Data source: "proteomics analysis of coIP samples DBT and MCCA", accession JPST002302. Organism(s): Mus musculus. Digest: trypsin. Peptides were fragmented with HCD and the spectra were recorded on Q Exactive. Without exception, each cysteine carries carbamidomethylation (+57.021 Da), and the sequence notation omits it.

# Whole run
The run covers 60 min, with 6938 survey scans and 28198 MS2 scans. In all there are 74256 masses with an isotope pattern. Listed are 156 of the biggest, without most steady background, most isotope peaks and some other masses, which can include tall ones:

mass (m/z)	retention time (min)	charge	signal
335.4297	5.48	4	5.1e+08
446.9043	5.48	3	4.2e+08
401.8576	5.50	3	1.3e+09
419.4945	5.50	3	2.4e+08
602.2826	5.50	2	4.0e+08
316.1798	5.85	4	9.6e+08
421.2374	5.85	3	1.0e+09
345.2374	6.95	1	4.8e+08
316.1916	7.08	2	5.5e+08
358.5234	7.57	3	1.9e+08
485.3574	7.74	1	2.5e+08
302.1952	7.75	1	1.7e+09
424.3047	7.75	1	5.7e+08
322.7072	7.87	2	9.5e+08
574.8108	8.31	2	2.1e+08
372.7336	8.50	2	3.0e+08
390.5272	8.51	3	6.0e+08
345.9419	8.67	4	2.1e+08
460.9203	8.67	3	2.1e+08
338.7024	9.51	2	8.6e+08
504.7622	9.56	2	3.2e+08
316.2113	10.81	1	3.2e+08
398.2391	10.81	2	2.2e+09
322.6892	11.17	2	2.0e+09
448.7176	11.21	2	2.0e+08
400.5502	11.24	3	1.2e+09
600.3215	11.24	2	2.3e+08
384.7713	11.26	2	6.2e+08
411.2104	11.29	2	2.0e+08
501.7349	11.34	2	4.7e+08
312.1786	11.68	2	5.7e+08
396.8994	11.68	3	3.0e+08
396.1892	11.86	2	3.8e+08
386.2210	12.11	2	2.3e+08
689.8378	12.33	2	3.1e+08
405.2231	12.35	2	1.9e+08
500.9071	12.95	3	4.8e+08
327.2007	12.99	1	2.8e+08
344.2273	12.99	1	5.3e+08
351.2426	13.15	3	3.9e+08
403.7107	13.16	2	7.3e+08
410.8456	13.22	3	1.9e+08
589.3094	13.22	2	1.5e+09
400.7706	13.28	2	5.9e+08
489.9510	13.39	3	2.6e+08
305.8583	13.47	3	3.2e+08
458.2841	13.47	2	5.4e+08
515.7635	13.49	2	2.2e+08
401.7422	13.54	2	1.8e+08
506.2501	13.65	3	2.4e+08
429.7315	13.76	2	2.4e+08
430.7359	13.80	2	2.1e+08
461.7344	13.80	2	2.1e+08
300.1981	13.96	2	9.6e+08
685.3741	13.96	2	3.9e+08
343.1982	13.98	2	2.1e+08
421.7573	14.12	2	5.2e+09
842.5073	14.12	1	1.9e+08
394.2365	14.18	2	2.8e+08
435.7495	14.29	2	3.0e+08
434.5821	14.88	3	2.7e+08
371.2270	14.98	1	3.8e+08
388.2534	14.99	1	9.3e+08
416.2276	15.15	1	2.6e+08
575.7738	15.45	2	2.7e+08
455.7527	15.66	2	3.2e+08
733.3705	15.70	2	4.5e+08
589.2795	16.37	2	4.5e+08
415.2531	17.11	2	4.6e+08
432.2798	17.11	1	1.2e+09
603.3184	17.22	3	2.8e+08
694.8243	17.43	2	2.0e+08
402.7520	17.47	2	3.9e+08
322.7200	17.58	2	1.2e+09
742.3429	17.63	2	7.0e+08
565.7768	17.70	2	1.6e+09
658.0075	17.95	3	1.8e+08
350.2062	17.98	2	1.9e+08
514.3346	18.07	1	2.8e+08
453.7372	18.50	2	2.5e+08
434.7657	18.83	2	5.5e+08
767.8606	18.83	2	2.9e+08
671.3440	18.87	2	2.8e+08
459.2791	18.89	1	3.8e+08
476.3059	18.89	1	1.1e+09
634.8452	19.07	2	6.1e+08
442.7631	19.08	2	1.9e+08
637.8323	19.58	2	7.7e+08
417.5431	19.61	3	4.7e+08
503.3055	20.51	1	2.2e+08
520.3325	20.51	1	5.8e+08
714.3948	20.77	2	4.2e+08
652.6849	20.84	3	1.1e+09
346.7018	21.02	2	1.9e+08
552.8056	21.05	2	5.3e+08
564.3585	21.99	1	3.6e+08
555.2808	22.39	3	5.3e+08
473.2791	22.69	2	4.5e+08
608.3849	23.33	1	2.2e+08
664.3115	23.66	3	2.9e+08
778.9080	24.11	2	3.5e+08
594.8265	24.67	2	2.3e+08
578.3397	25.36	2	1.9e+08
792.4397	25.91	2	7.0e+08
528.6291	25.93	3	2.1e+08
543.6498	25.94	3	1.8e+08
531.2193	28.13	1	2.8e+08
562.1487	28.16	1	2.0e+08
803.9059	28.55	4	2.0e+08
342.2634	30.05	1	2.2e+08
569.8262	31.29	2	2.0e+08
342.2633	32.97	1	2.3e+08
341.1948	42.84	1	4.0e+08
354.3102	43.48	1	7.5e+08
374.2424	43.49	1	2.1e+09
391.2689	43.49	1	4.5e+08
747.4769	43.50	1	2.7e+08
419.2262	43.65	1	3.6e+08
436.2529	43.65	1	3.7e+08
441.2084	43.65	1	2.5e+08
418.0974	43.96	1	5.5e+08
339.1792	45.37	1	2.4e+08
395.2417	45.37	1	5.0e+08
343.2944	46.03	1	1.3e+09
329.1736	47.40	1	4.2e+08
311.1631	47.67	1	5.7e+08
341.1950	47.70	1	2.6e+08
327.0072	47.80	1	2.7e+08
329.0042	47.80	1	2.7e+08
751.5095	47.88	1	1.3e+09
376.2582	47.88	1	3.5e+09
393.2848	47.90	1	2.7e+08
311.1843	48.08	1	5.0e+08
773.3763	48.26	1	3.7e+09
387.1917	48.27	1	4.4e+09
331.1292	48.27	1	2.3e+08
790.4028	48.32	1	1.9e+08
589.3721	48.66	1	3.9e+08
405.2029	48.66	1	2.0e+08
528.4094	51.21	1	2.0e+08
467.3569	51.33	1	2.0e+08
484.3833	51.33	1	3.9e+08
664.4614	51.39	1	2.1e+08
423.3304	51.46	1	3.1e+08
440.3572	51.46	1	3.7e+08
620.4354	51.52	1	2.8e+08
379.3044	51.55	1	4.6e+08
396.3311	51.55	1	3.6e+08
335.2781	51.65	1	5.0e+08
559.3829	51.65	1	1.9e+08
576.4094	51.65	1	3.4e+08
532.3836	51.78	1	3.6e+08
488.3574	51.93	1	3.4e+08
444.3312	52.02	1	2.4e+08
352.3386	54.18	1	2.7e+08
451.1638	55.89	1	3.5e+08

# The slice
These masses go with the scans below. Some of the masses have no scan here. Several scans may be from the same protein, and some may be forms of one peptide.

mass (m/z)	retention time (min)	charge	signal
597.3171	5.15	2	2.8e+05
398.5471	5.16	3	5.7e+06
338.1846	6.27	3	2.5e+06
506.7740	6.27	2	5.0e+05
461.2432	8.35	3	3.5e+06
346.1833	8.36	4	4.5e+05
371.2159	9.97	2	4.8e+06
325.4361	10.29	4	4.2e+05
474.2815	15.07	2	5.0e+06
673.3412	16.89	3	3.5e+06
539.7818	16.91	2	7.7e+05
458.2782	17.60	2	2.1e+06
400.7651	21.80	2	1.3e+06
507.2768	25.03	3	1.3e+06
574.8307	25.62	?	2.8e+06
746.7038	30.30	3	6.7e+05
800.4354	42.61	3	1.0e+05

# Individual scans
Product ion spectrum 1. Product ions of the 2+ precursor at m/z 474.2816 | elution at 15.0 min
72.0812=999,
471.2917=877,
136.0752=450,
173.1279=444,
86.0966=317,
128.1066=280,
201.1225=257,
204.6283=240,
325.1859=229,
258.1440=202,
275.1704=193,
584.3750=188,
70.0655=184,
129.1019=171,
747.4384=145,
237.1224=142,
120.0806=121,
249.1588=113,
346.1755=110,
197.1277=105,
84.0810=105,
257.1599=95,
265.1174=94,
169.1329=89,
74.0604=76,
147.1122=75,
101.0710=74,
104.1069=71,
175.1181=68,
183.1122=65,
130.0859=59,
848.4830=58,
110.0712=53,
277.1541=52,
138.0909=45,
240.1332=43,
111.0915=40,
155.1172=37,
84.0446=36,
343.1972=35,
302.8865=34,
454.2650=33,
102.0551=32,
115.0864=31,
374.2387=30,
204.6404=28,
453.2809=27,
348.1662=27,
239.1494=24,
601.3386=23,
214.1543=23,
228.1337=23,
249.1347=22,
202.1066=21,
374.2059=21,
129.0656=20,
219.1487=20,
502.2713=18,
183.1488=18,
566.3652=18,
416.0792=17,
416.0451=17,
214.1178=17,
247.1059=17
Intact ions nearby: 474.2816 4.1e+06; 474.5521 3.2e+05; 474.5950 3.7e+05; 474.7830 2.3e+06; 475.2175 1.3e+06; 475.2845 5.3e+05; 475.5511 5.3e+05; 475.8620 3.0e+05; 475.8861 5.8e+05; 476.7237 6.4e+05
Potential peptides: {"VTYLPVQK": "very strong"}
From: Cysteine desulfurase (Nfs1, Q9Z1J3)
Explained peaks:
* 72.0812 = V immonium
* 471.2917 = y4
* 136.0752 = Y immonium
* 173.1279 = a2
* 86.0966 = L/I immonium
* 201.1225 = b2
* 325.1859 = int(PVQ)
* 258.1440 = y2-NH3
* 275.1704 = y2
* 584.3750 = y5
* 70.0655 = P immonium
* 129.1019 = y1-H2O
* 747.4384 = y6
* 237.1224 = int(TY-CO)
* 249.1588 = int(YL-CO)
* 346.1755 = b3-H2O
* 197.1277 = int(PV)
* 84.0810 = K-NH3 immonium
* 257.1599 = y2-H2O
* 265.1174 = int(TY)
* 169.1329 = int(PV-CO)
* 74.0604 = T immonium
* 147.1122 = y1
* 101.0710 = Q immonium
* 183.1122 = b2-H2O
* 130.0859 = y1-NH3
* 848.4830 = y7
* 277.1541 = int(YL)
* 84.0446 = Q-NH3 immonium
* 454.2650 = y4-NH3
* 374.2387 = y3
* 453.2809 = y4-H2O
* 228.1337 = int(VQ)
* 374.2059 = int(YLP)
* 247.1059 = int(TY-H2O)

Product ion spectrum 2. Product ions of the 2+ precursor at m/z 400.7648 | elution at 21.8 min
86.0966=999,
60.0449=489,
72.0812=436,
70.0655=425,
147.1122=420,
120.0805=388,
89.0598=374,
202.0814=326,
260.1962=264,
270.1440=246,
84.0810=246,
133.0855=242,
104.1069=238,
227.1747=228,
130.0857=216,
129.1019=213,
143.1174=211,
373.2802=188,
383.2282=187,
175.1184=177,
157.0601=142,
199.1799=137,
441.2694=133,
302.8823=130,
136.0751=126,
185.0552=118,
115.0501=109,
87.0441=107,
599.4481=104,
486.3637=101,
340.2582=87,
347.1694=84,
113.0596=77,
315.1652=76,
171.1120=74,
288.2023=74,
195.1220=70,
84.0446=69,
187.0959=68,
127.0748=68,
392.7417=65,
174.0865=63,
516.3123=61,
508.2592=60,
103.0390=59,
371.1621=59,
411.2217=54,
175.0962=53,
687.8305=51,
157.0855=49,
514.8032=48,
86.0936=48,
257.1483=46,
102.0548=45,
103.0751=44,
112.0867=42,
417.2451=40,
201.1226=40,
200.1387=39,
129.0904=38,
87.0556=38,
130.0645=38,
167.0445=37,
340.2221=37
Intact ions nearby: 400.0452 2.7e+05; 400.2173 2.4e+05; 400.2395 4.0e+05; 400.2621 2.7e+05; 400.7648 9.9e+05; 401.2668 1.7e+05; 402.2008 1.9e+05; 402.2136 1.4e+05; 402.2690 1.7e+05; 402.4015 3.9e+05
Potential peptides: {"SNLLLLK": "strong", "SNILILK": "very weak"}
Leucine and isoleucine cannot be told apart here.
From: Pentatricopeptide repeat-containing protein 2, mitochondrial (Ptcd2, Q8R3K3) (or a close relative)
Explained peaks for the leading candidate:
* 86.0966 = L/I immonium
* 60.0449 = a1
* 147.1122 = y1
* 202.0814 = b2
* 260.1962 = y2
* 84.0810 = K-NH3 immonium
* 130.0857 = y1-NH3
* 129.1019 = y1-H2O
* 373.2802 = y3
* 185.0552 = b2-NH3
* 599.4481 = y5
* 486.3637 = y4
* 340.2582 = int(LLL)
* 315.1652 = b3
* 174.0865 = a2
* 411.2217 = b4-NH3
* 87.0556 = N immonium

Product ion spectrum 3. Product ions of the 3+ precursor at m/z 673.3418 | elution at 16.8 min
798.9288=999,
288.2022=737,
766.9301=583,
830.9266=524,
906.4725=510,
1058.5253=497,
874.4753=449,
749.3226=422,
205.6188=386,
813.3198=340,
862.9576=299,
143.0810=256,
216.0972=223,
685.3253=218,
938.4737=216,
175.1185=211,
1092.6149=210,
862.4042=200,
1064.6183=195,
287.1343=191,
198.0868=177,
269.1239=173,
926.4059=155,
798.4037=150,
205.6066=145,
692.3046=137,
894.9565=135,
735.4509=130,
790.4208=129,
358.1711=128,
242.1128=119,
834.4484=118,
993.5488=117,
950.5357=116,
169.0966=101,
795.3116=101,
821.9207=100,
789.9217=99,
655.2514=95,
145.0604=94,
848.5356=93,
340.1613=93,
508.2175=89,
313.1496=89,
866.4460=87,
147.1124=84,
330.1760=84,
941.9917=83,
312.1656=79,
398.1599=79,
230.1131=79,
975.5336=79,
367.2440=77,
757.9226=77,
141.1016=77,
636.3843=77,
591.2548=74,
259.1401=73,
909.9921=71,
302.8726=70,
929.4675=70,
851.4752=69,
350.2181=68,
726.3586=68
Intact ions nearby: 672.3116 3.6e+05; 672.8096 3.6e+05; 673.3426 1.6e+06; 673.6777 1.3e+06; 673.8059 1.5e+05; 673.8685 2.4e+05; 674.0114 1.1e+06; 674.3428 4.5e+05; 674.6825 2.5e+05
Potential peptides: {"AASGAPLRPATVLGTM(ox)EM(ox)GR": "very strong"}
From: Aflatoxin B1 aldehyde reductase member 2 (Akr7a2, Q8CG76)
Explained peaks:
* 798.9288 = y15-CH4SO 2+
* 830.9266 = y15 2+
* 906.4725 = y18-CH4SO 2+
* 749.3226 = y7-CH4SO
* 813.3198 = y7
* 862.9576 = y17-CH4SO 2+
* 143.0810 = b2
* 216.0972 = int(ASG)
* 938.4737 = y18 2+
* 175.1185 = y1
* 1092.6149 = b12
* 862.4042 = y8-CH4SO
* 1064.6183 = a12
* 287.1343 = b4
* 198.0868 = int(ASG-H2O)
* 269.1239 = b4-H2O
* 926.4059 = y8
* 692.3046 = y6-CH4SO
* 894.9565 = y17 2+
* 358.1711 = b5
* 834.4484 = y16-CH4SO 2+
* 993.5488 = b11
* 795.3116 = y7-H2O
* 821.9207 = y15-H2O 2+
* 655.2514 = y5
* 340.1613 = b5-H2O
* 508.2175 = y4
* 313.1496 = int(SGAP)
* 866.4460 = y16 2+
* 330.1760 = a5
* 398.1599 = y7-H2O 2+
* 230.1131 = b3
* 975.5336 = b11-H2O
* 367.2440 = int(PLR)
* 636.3843 = int(PLRPAT)
* 591.2548 = y5-CH4SO
* 259.1401 = a4
* 929.4675 = y18-H2O 2+

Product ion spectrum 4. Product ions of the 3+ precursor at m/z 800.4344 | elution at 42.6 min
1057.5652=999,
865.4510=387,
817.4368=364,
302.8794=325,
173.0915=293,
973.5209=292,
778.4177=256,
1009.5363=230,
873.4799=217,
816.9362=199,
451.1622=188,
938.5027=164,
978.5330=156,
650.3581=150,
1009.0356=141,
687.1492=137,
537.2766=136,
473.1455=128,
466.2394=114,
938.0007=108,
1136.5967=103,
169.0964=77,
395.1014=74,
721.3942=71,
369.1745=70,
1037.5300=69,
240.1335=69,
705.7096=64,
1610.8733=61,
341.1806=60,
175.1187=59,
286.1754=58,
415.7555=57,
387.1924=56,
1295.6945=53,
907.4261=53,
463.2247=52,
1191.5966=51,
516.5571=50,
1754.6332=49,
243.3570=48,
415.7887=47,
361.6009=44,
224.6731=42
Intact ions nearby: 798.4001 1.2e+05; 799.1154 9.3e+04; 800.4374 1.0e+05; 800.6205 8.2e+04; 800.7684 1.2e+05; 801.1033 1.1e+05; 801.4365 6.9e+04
Potential peptides: {"TALPAAELGLYSLVLSGALAYAGR with a sodium ion in place of a proton (+21.982 Da); the site is not settled": "strong"}
From: Protein-cysteine N-palmitoyltransferase HHAT-like protein (Hhatl, Q9D1G3)
Explained peaks:
* 1057.5652 = y21 2+
* 865.4510 = y9
* 173.0915 = b2
* 973.5209 = y19 2+
* 778.4177 = y8
* 1009.5363 = y20 2+ 13C
* 938.5027 = y18 2+ 13C
* 978.5330 = y10
* 650.3581 = y6
* 1009.0356 = y20 2+
* 537.2766 = y5
* 466.2394 = y4
* 938.0007 = y18 2+
* 169.0964 = int(PA)
* 721.3942 = y7
* 240.1335 = int(PAA)
* 1610.8733 = y16
* 175.1187 = y1
* 286.1754 = b3
* 1191.5966 = b12-H2O

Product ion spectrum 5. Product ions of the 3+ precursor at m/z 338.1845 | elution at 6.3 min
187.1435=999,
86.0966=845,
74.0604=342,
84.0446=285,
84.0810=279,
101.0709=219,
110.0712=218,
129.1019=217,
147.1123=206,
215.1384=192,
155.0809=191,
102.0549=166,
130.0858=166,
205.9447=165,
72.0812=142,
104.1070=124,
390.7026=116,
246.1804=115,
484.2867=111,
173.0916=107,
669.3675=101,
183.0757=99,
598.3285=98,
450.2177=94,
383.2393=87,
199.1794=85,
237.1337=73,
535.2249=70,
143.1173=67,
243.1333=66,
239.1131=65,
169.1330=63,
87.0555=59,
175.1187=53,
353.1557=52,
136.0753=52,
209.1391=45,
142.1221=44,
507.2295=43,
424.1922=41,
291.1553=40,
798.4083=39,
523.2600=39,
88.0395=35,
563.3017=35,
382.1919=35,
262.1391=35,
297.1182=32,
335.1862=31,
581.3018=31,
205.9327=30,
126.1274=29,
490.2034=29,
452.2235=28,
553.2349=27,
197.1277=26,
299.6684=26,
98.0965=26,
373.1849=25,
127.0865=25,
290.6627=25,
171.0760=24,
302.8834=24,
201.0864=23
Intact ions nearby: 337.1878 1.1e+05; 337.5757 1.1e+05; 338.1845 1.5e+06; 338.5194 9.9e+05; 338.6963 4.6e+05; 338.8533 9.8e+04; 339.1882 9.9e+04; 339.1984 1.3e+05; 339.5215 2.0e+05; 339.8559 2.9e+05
Potential peptides: {"TLEANTHVK": "very strong"}
From: Tropomodulin-3 (Tmod3, Q9JHJ0)
Explained peaks:
* 187.1435 = a2
* 86.0966 = L/I immonium
* 74.0604 = y1 2+
* 84.0446 = E-H2O immonium
* 84.0810 = K-NH3 immonium
* 110.0712 = H immonium
* 129.1019 = y1-H2O
* 147.1123 = y1
* 215.1384 = b2
* 102.0549 = E immonium
* 130.0858 = y1-NH3
* 72.0812 = V immonium
* 390.7026 = y7-H2O 2+
* 246.1804 = y2
* 484.2867 = y4
* 173.0916 = int(EA-CO)
* 669.3675 = y6
* 183.0757 = int(EA-H2O)
* 598.3285 = y5
* 383.2393 = y3
* 237.1337 = int(HV)
* 243.1333 = int(LE)
* 239.1131 = int(TH)
* 87.0555 = N immonium
* 353.1557 = int(NTH)
* 209.1391 = int(HV-CO)
* 424.1922 = int(ANTH)
* 291.1553 = y5-NH3 2+
* 798.4083 = y7
* 335.1862 = y6 2+
* 581.3018 = y5-NH3
* 452.2235 = int(NTHV)
* 197.1277 = b2-H2O
* 299.6684 = y5 2+
* 290.6627 = y5-H2O 2+
* 201.0864 = int(EA)

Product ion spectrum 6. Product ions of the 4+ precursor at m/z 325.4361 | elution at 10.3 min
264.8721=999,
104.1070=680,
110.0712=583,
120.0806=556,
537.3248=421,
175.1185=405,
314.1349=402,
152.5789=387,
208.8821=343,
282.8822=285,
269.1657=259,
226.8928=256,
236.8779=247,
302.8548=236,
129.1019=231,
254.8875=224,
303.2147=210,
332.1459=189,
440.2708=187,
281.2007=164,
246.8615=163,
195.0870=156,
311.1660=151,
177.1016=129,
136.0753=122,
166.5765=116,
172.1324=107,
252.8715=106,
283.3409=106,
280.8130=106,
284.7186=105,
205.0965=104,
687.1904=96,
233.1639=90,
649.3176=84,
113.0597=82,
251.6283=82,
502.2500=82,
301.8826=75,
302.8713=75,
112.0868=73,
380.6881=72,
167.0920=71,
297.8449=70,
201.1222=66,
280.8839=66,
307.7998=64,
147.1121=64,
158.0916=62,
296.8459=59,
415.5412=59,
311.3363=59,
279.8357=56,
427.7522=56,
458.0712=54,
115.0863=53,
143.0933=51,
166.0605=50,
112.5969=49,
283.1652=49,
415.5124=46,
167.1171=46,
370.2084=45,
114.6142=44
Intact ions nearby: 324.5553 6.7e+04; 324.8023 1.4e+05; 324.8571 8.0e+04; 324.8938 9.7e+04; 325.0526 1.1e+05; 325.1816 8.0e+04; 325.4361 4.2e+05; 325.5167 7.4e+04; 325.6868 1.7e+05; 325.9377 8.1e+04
Potential peptides: {"HGHLGFLPHKR": "very strong"}
From: Large ribosomal subunit protein uL3-like (Rpl3l, E9PWZ3)
Explained peaks:
* 110.0712 = H immonium
* 120.0806 = F immonium
* 537.3248 = y4
* 175.1185 = y1
* 314.1349 = b3-H2O
* 269.1657 = y4 2+
* 303.2147 = y2
* 332.1459 = b3
* 440.2708 = y3
* 195.0870 = b2
* 166.5765 = b3 2+
* 649.3176 = b6
* 251.6283 = b5 2+
* 502.2500 = b5
* 112.0868 = R-NH3 immonium
* 167.0920 = a2
* 158.0916 = y1-NH3
* 427.7522 = y7 2+

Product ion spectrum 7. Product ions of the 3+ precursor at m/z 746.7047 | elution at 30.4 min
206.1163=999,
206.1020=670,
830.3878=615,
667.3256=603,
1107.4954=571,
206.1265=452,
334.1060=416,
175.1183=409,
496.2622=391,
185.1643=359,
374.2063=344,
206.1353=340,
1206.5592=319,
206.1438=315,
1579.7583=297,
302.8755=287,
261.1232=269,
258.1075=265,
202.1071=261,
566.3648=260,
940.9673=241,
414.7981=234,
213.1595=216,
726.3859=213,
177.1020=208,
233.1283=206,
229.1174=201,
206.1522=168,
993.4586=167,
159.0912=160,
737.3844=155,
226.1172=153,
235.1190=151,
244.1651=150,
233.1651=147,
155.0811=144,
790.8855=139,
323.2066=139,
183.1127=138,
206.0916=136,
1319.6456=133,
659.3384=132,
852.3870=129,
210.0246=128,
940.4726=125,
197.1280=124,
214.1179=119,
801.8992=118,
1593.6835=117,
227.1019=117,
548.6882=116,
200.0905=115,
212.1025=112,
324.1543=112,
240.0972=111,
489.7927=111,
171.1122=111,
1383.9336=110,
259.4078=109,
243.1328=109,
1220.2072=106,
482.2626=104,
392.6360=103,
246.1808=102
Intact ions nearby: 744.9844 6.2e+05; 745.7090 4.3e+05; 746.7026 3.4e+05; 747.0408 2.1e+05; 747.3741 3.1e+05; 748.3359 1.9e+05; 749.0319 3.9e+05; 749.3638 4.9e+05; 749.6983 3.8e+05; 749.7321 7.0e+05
Potential peptides: {"VLDAM(ox)LPYLVNYYGNPHSR": "very strong"}
From: Cysteine desulfurase (Nfs1, Q9Z1J3)
Explained peaks:
* 830.3878 = y7
* 667.3256 = y6
* 1107.4954 = y9
* 334.1060 = int(DAM(ox))
* 175.1183 = y1
* 496.2622 = y4
* 185.1643 = a2
* 374.2063 = int(LPY)
* 1206.5592 = y10
* 1579.7583 = y13
* 213.1595 = b2
* 993.4586 = y8
* 1319.6456 = y11
* 659.3384 = b6
* 482.2626 = b5-CH4SO

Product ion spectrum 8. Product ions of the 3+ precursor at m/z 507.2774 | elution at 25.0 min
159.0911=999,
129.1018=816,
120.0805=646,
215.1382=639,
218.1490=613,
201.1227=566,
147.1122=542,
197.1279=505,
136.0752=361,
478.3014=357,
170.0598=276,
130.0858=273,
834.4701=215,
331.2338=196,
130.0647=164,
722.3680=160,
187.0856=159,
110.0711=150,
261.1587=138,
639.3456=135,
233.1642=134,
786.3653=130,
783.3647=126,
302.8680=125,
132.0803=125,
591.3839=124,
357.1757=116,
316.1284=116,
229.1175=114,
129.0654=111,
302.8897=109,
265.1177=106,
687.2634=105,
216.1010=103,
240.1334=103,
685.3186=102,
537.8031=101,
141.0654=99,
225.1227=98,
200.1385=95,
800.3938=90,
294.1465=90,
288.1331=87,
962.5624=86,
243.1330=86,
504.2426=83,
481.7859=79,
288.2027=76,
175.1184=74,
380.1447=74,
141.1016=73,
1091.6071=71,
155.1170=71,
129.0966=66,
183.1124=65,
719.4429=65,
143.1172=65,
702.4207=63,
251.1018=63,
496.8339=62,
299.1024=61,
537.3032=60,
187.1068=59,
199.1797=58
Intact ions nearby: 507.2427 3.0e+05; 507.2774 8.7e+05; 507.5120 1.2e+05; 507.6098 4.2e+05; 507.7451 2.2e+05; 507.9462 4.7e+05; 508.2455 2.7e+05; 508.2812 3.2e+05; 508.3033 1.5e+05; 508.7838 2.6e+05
Potential peptides: {"ELWEKDQLFIAK": "very strong"}
From: Inositol polyphosphate 5-phosphatase K (Inpp5k, Q8C5L6)
Explained peaks:
* 159.0911 = W immonium
* 129.1018 = y1-H2O
* 120.0805 = F immonium
* 215.1382 = a2
* 218.1490 = y2
* 201.1227 = y2-NH3
* 147.1122 = y1
* 478.3014 = y4
* 130.0858 = y1-NH3
* 834.4701 = y7
* 331.2338 = y3
* 261.1587 = int(LF)
* 639.3456 = y10 2+
* 233.1642 = int(LF-CO)
* 783.3647 = b6-H2O
* 591.3839 = y5
* 357.1757 = int(DQL)
* 316.1284 = int(WE)
* 225.1227 = b2-H2O
* 200.1385 = y2-H2O
* 288.1331 = int(WE-CO)
* 962.5624 = y8
* 243.1330 = b2
* 504.2426 = int(DQLF)
* 481.7859 = y8 2+
* 1091.6071 = y9
* 719.4429 = y6
* 702.4207 = y6-NH3
* 537.3032 = y9-H2O 2+

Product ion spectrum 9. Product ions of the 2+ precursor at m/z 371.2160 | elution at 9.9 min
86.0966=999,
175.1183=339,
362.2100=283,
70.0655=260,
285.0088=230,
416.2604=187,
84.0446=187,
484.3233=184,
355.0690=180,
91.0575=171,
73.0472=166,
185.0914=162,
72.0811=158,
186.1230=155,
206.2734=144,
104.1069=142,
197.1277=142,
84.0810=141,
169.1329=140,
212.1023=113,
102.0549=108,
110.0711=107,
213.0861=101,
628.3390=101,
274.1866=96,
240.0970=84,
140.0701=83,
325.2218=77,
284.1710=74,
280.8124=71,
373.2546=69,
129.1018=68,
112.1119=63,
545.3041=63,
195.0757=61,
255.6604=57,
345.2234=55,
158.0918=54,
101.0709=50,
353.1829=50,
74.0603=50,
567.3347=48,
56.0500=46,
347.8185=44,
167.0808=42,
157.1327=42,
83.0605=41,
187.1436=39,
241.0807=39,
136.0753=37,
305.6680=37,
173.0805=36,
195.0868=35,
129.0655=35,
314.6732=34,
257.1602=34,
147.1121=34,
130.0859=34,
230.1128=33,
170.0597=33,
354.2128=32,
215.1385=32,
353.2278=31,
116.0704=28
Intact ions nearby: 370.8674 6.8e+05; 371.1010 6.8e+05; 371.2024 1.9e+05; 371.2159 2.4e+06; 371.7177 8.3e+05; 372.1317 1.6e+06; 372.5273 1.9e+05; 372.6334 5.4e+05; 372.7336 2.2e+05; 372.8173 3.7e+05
Potential peptides: unassigned

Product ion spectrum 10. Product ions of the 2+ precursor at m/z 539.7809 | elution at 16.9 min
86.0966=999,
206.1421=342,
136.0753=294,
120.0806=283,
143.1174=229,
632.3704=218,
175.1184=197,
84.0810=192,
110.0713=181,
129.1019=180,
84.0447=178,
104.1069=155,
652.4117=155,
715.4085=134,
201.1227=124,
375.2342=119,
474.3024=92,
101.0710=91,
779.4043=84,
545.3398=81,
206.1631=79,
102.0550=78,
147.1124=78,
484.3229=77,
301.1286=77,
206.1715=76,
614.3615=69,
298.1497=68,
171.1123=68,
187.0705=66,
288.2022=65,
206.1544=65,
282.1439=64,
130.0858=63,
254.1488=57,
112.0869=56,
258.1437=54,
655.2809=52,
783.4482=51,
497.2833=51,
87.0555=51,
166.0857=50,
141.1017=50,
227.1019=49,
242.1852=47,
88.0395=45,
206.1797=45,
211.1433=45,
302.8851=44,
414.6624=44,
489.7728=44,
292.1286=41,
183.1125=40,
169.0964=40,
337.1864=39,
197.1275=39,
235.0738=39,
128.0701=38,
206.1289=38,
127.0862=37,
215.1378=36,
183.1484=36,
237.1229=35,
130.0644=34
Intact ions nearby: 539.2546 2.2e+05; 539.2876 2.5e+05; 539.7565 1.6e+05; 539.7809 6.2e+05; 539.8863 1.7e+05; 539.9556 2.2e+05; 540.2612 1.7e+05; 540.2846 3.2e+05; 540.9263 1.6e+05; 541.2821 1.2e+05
Potential peptides: {"EGIM(ox)SAVSLR": "very strong"}
From: Inositol polyphosphate 5-phosphatase K (Inpp5k, Q8C5L6)
Explained peaks:
* 86.0966 = L/I immonium
* 632.3704 = y6
* 175.1184 = y1
* 84.0447 = E-H2O immonium
* 715.4085 = y7-CH4SO
* 375.2342 = y3
* 474.3024 = y4
* 779.4043 = y7
* 545.3398 = y5
* 102.0550 = a1
* 614.3615 = y6-H2O
* 187.0705 = b2
* 288.2022 = y2
* 282.1439 = b3-H2O
* 112.0869 = R-NH3 immonium
* 258.1437 = int(SAV)

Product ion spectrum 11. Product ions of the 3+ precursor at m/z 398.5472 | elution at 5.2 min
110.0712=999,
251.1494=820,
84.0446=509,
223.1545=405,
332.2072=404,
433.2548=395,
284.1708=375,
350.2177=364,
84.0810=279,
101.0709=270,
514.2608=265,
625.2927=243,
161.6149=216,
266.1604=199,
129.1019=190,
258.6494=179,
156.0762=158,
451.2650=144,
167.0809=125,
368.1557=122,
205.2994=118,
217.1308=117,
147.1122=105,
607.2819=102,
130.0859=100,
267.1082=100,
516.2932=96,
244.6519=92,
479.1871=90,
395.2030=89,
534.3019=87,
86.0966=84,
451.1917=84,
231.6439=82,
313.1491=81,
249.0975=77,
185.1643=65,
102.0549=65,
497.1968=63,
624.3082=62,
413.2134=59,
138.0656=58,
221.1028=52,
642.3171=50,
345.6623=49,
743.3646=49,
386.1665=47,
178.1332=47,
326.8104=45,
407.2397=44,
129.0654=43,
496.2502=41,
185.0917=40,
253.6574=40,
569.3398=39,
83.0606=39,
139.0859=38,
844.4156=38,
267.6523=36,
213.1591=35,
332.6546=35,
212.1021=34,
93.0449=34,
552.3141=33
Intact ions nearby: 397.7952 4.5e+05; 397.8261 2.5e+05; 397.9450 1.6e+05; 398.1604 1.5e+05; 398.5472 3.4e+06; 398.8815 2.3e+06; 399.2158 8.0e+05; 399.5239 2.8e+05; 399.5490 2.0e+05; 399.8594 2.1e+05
Potential peptides: {"HLVTTQTEHK": "very strong"}
From: Cysteine desulfurase (Nfs1, Q9Z1J3)
Explained peaks:
* 110.0712 = H immonium
* 251.1494 = b2
* 84.0446 = E-H2O immonium
* 223.1545 = a2
* 332.2072 = b3-H2O
* 433.2548 = b4-H2O
* 284.1708 = y2
* 350.2177 = b3
* 84.0810 = K-NH3 immonium
* 101.0709 = Q immonium
* 514.2608 = y4
* 625.2927 = y5-NH3
* 266.1604 = y2-H2O
* 129.1019 = y1-H2O
* 451.2650 = b4
* 368.1557 = int(TEH)
* 217.1308 = b4-H2O 2+
* 147.1122 = y1
* 130.0859 = y1-NH3
* 267.1082 = int(EH)
* 395.2030 = y3-H2O
* 534.3019 = b5-H2O
* 86.0966 = L/I immonium
* 313.1491 = y5-NH3 2+
* 249.0975 = int(EH-H2O)
* 185.1643 = int(LV-CO)
* 102.0549 = E immonium
* 624.3082 = y5-H2O
* 413.2134 = y3
* 642.3171 = y5
* 743.3646 = y6
* 496.2502 = y4-H2O
* 844.4156 = y7
* 267.6523 = b5-H2O 2+
* 213.1591 = int(LV)
* 552.3141 = b5

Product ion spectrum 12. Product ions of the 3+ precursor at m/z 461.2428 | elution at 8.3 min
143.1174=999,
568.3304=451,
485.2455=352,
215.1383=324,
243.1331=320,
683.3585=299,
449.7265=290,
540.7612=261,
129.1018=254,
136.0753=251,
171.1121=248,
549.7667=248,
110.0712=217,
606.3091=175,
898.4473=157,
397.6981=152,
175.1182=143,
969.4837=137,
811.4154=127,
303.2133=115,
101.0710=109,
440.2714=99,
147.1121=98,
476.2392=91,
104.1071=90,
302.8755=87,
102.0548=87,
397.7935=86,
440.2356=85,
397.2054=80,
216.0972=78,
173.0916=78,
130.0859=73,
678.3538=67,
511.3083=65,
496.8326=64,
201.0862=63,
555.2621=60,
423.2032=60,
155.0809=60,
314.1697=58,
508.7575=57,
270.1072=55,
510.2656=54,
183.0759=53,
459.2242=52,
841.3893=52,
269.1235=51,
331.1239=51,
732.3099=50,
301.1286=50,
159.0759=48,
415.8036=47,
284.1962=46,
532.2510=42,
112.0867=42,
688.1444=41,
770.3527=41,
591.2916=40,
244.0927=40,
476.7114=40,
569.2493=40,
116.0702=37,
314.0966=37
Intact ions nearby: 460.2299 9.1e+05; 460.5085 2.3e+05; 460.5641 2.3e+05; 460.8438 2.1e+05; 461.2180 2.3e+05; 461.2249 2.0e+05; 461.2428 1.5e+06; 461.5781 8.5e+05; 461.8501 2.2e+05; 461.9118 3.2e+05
Potential peptides: {"GLLEASQDGAHRK": "very strong"}
From: Protein-cysteine N-palmitoyltransferase HHAT-like protein (Hhatl, Q9D1G3)
Explained peaks:
* 143.1174 = a2
* 568.3304 = y5
* 485.2455 = y9 2+
* 215.1383 = int(LE-CO)
* 243.1331 = int(LE)
* 683.3585 = y6
* 449.7265 = y8 2+
* 540.7612 = y10-H2O 2+
* 129.1018 = y1-H2O
* 171.1121 = b2
* 549.7667 = y10 2+
* 110.0712 = H immonium
* 606.3091 = y11 2+
* 898.4473 = y8
* 397.6981 = y7-NH3 2+
* 969.4837 = y9
* 811.4154 = y7
* 303.2133 = y2
* 101.0710 = Q immonium
* 440.2714 = y3
* 147.1121 = y1
* 476.2392 = y9-H2O 2+
* 102.0548 = E immonium
* 397.2054 = y7-H2O 2+
* 216.0972 = int(SQ)
* 173.0916 = int(EA-CO)
* 130.0859 = y1-NH3
* 511.3083 = y4
* 201.0862 = int(EA)
* 314.1697 = int(LEA)
* 183.0759 = int(EA-H2O)
* 331.1239 = int(SQD)
* 159.0759 = int(AS)
* 284.1962 = b3
* 112.0867 = R-NH3 immonium
* 244.0927 = int(QD)

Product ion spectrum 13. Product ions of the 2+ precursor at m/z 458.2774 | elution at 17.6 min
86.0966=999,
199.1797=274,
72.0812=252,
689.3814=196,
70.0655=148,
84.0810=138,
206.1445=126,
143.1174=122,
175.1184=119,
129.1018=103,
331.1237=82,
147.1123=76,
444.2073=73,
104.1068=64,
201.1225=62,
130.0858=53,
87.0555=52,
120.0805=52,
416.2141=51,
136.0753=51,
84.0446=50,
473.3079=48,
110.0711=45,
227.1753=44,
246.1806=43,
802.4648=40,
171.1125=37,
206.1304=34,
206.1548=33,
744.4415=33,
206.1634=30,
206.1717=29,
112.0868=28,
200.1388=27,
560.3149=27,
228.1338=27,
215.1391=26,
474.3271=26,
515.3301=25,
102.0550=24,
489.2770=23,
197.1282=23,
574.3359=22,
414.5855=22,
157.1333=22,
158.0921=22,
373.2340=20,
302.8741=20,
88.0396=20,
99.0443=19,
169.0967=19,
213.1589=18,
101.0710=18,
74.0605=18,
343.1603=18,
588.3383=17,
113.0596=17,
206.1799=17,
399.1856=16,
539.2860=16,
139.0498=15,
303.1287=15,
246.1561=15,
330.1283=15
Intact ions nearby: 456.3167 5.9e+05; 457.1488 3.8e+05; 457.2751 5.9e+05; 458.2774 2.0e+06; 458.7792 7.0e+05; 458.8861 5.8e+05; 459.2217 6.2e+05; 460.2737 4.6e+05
Potential peptides: {"LLTDNIVK": "very strong"}
From: Pentatricopeptide repeat-containing protein 2, mitochondrial (Ptcd2, Q8R3K3)
Explained peaks:
* 86.0966 = L/I immonium
* 199.1797 = a2
* 72.0812 = V immonium
* 689.3814 = y6
* 84.0810 = K-NH3 immonium
* 129.1018 = y1-H2O
* 331.1237 = int(TDN)
* 147.1123 = y1
* 444.2073 = int(LTDN)
* 130.0858 = y1-NH3
* 87.0555 = N immonium
* 473.3079 = y4
* 227.1753 = b2
* 246.1806 = y2
* 802.4648 = y7
* 200.1388 = int(NI-CO)
* 228.1338 = int(NI)
* 215.1391 = int(LT)
* 197.1282 = int(LT-H2O)
* 88.0396 = D immonium
* 213.1589 = int(IV)
* 74.0605 = T immonium
* 343.1603 = int(DNI)
* 588.3383 = y5
* 539.2860 = b5-H2O

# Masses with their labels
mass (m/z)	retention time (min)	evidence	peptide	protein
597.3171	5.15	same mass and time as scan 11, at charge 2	HLVTTQTEHK	Nfs1
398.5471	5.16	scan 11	HLVTTQTEHK	Nfs1
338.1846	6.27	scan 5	TLEANTHVK	Tmod3
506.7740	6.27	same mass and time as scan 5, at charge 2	TLEANTHVK	Tmod3
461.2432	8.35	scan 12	GLLEASQDGAHRK	Hhatl
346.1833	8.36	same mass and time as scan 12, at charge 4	GLLEASQDGAHRK	Hhatl
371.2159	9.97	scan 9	not assigned	-
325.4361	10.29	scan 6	HGHLGFLPHKR	Rpl3l
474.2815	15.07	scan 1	VTYLPVQK	Nfs1
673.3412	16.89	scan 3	AASGAPLRPATVLGTM(ox)EM(ox)GR	Akr7a2
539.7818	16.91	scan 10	EGIM(ox)SAVSLR	Inpp5k
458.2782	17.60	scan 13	LLTDNIVK	Ptcd2
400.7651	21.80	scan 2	SNLLLLK	Ptcd2 (or a close relative)
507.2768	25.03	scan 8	ELWEKDQLFIAK	Inpp5k
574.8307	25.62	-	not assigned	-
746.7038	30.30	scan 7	VLDAM(ox)LPYLVNYYGNPHSR	Nfs1
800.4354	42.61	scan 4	TALPAAELGLYSLVLSGALAYAGR and a sodium ion in place of a proton (+21.982 Da), position not fixed by the fragments	Hhatl

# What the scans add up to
- Scans 1, 7 and 11: 3 peptides of Cysteine desulfurase (Nfs1, Q9Z1J3). These scans cover residues 75-93, 150-159 and 175-182 of its 459 residues.
- Scans 2 and 13: 2 peptides of Pentatricopeptide repeat-containing protein 2, mitochondrial (Ptcd2, Q8R3K3). These scans cover residues 40-47 and 356-362 of its 381 residues. 1 of the peptides could also come from a close relative.
- Scans 4 and 12: 2 peptides of Protein-cysteine N-palmitoyltransferase HHAT-like protein (Hhatl, Q9D1G3). These scans cover residues 5-41 of its 503 residues.
- Scans 8 and 10: 2 peptides of Inositol polyphosphate 5-phosphatase K (Inpp5k, Q8C5L6). These scans cover residues 13-22 and 234-245 of its 468 residues.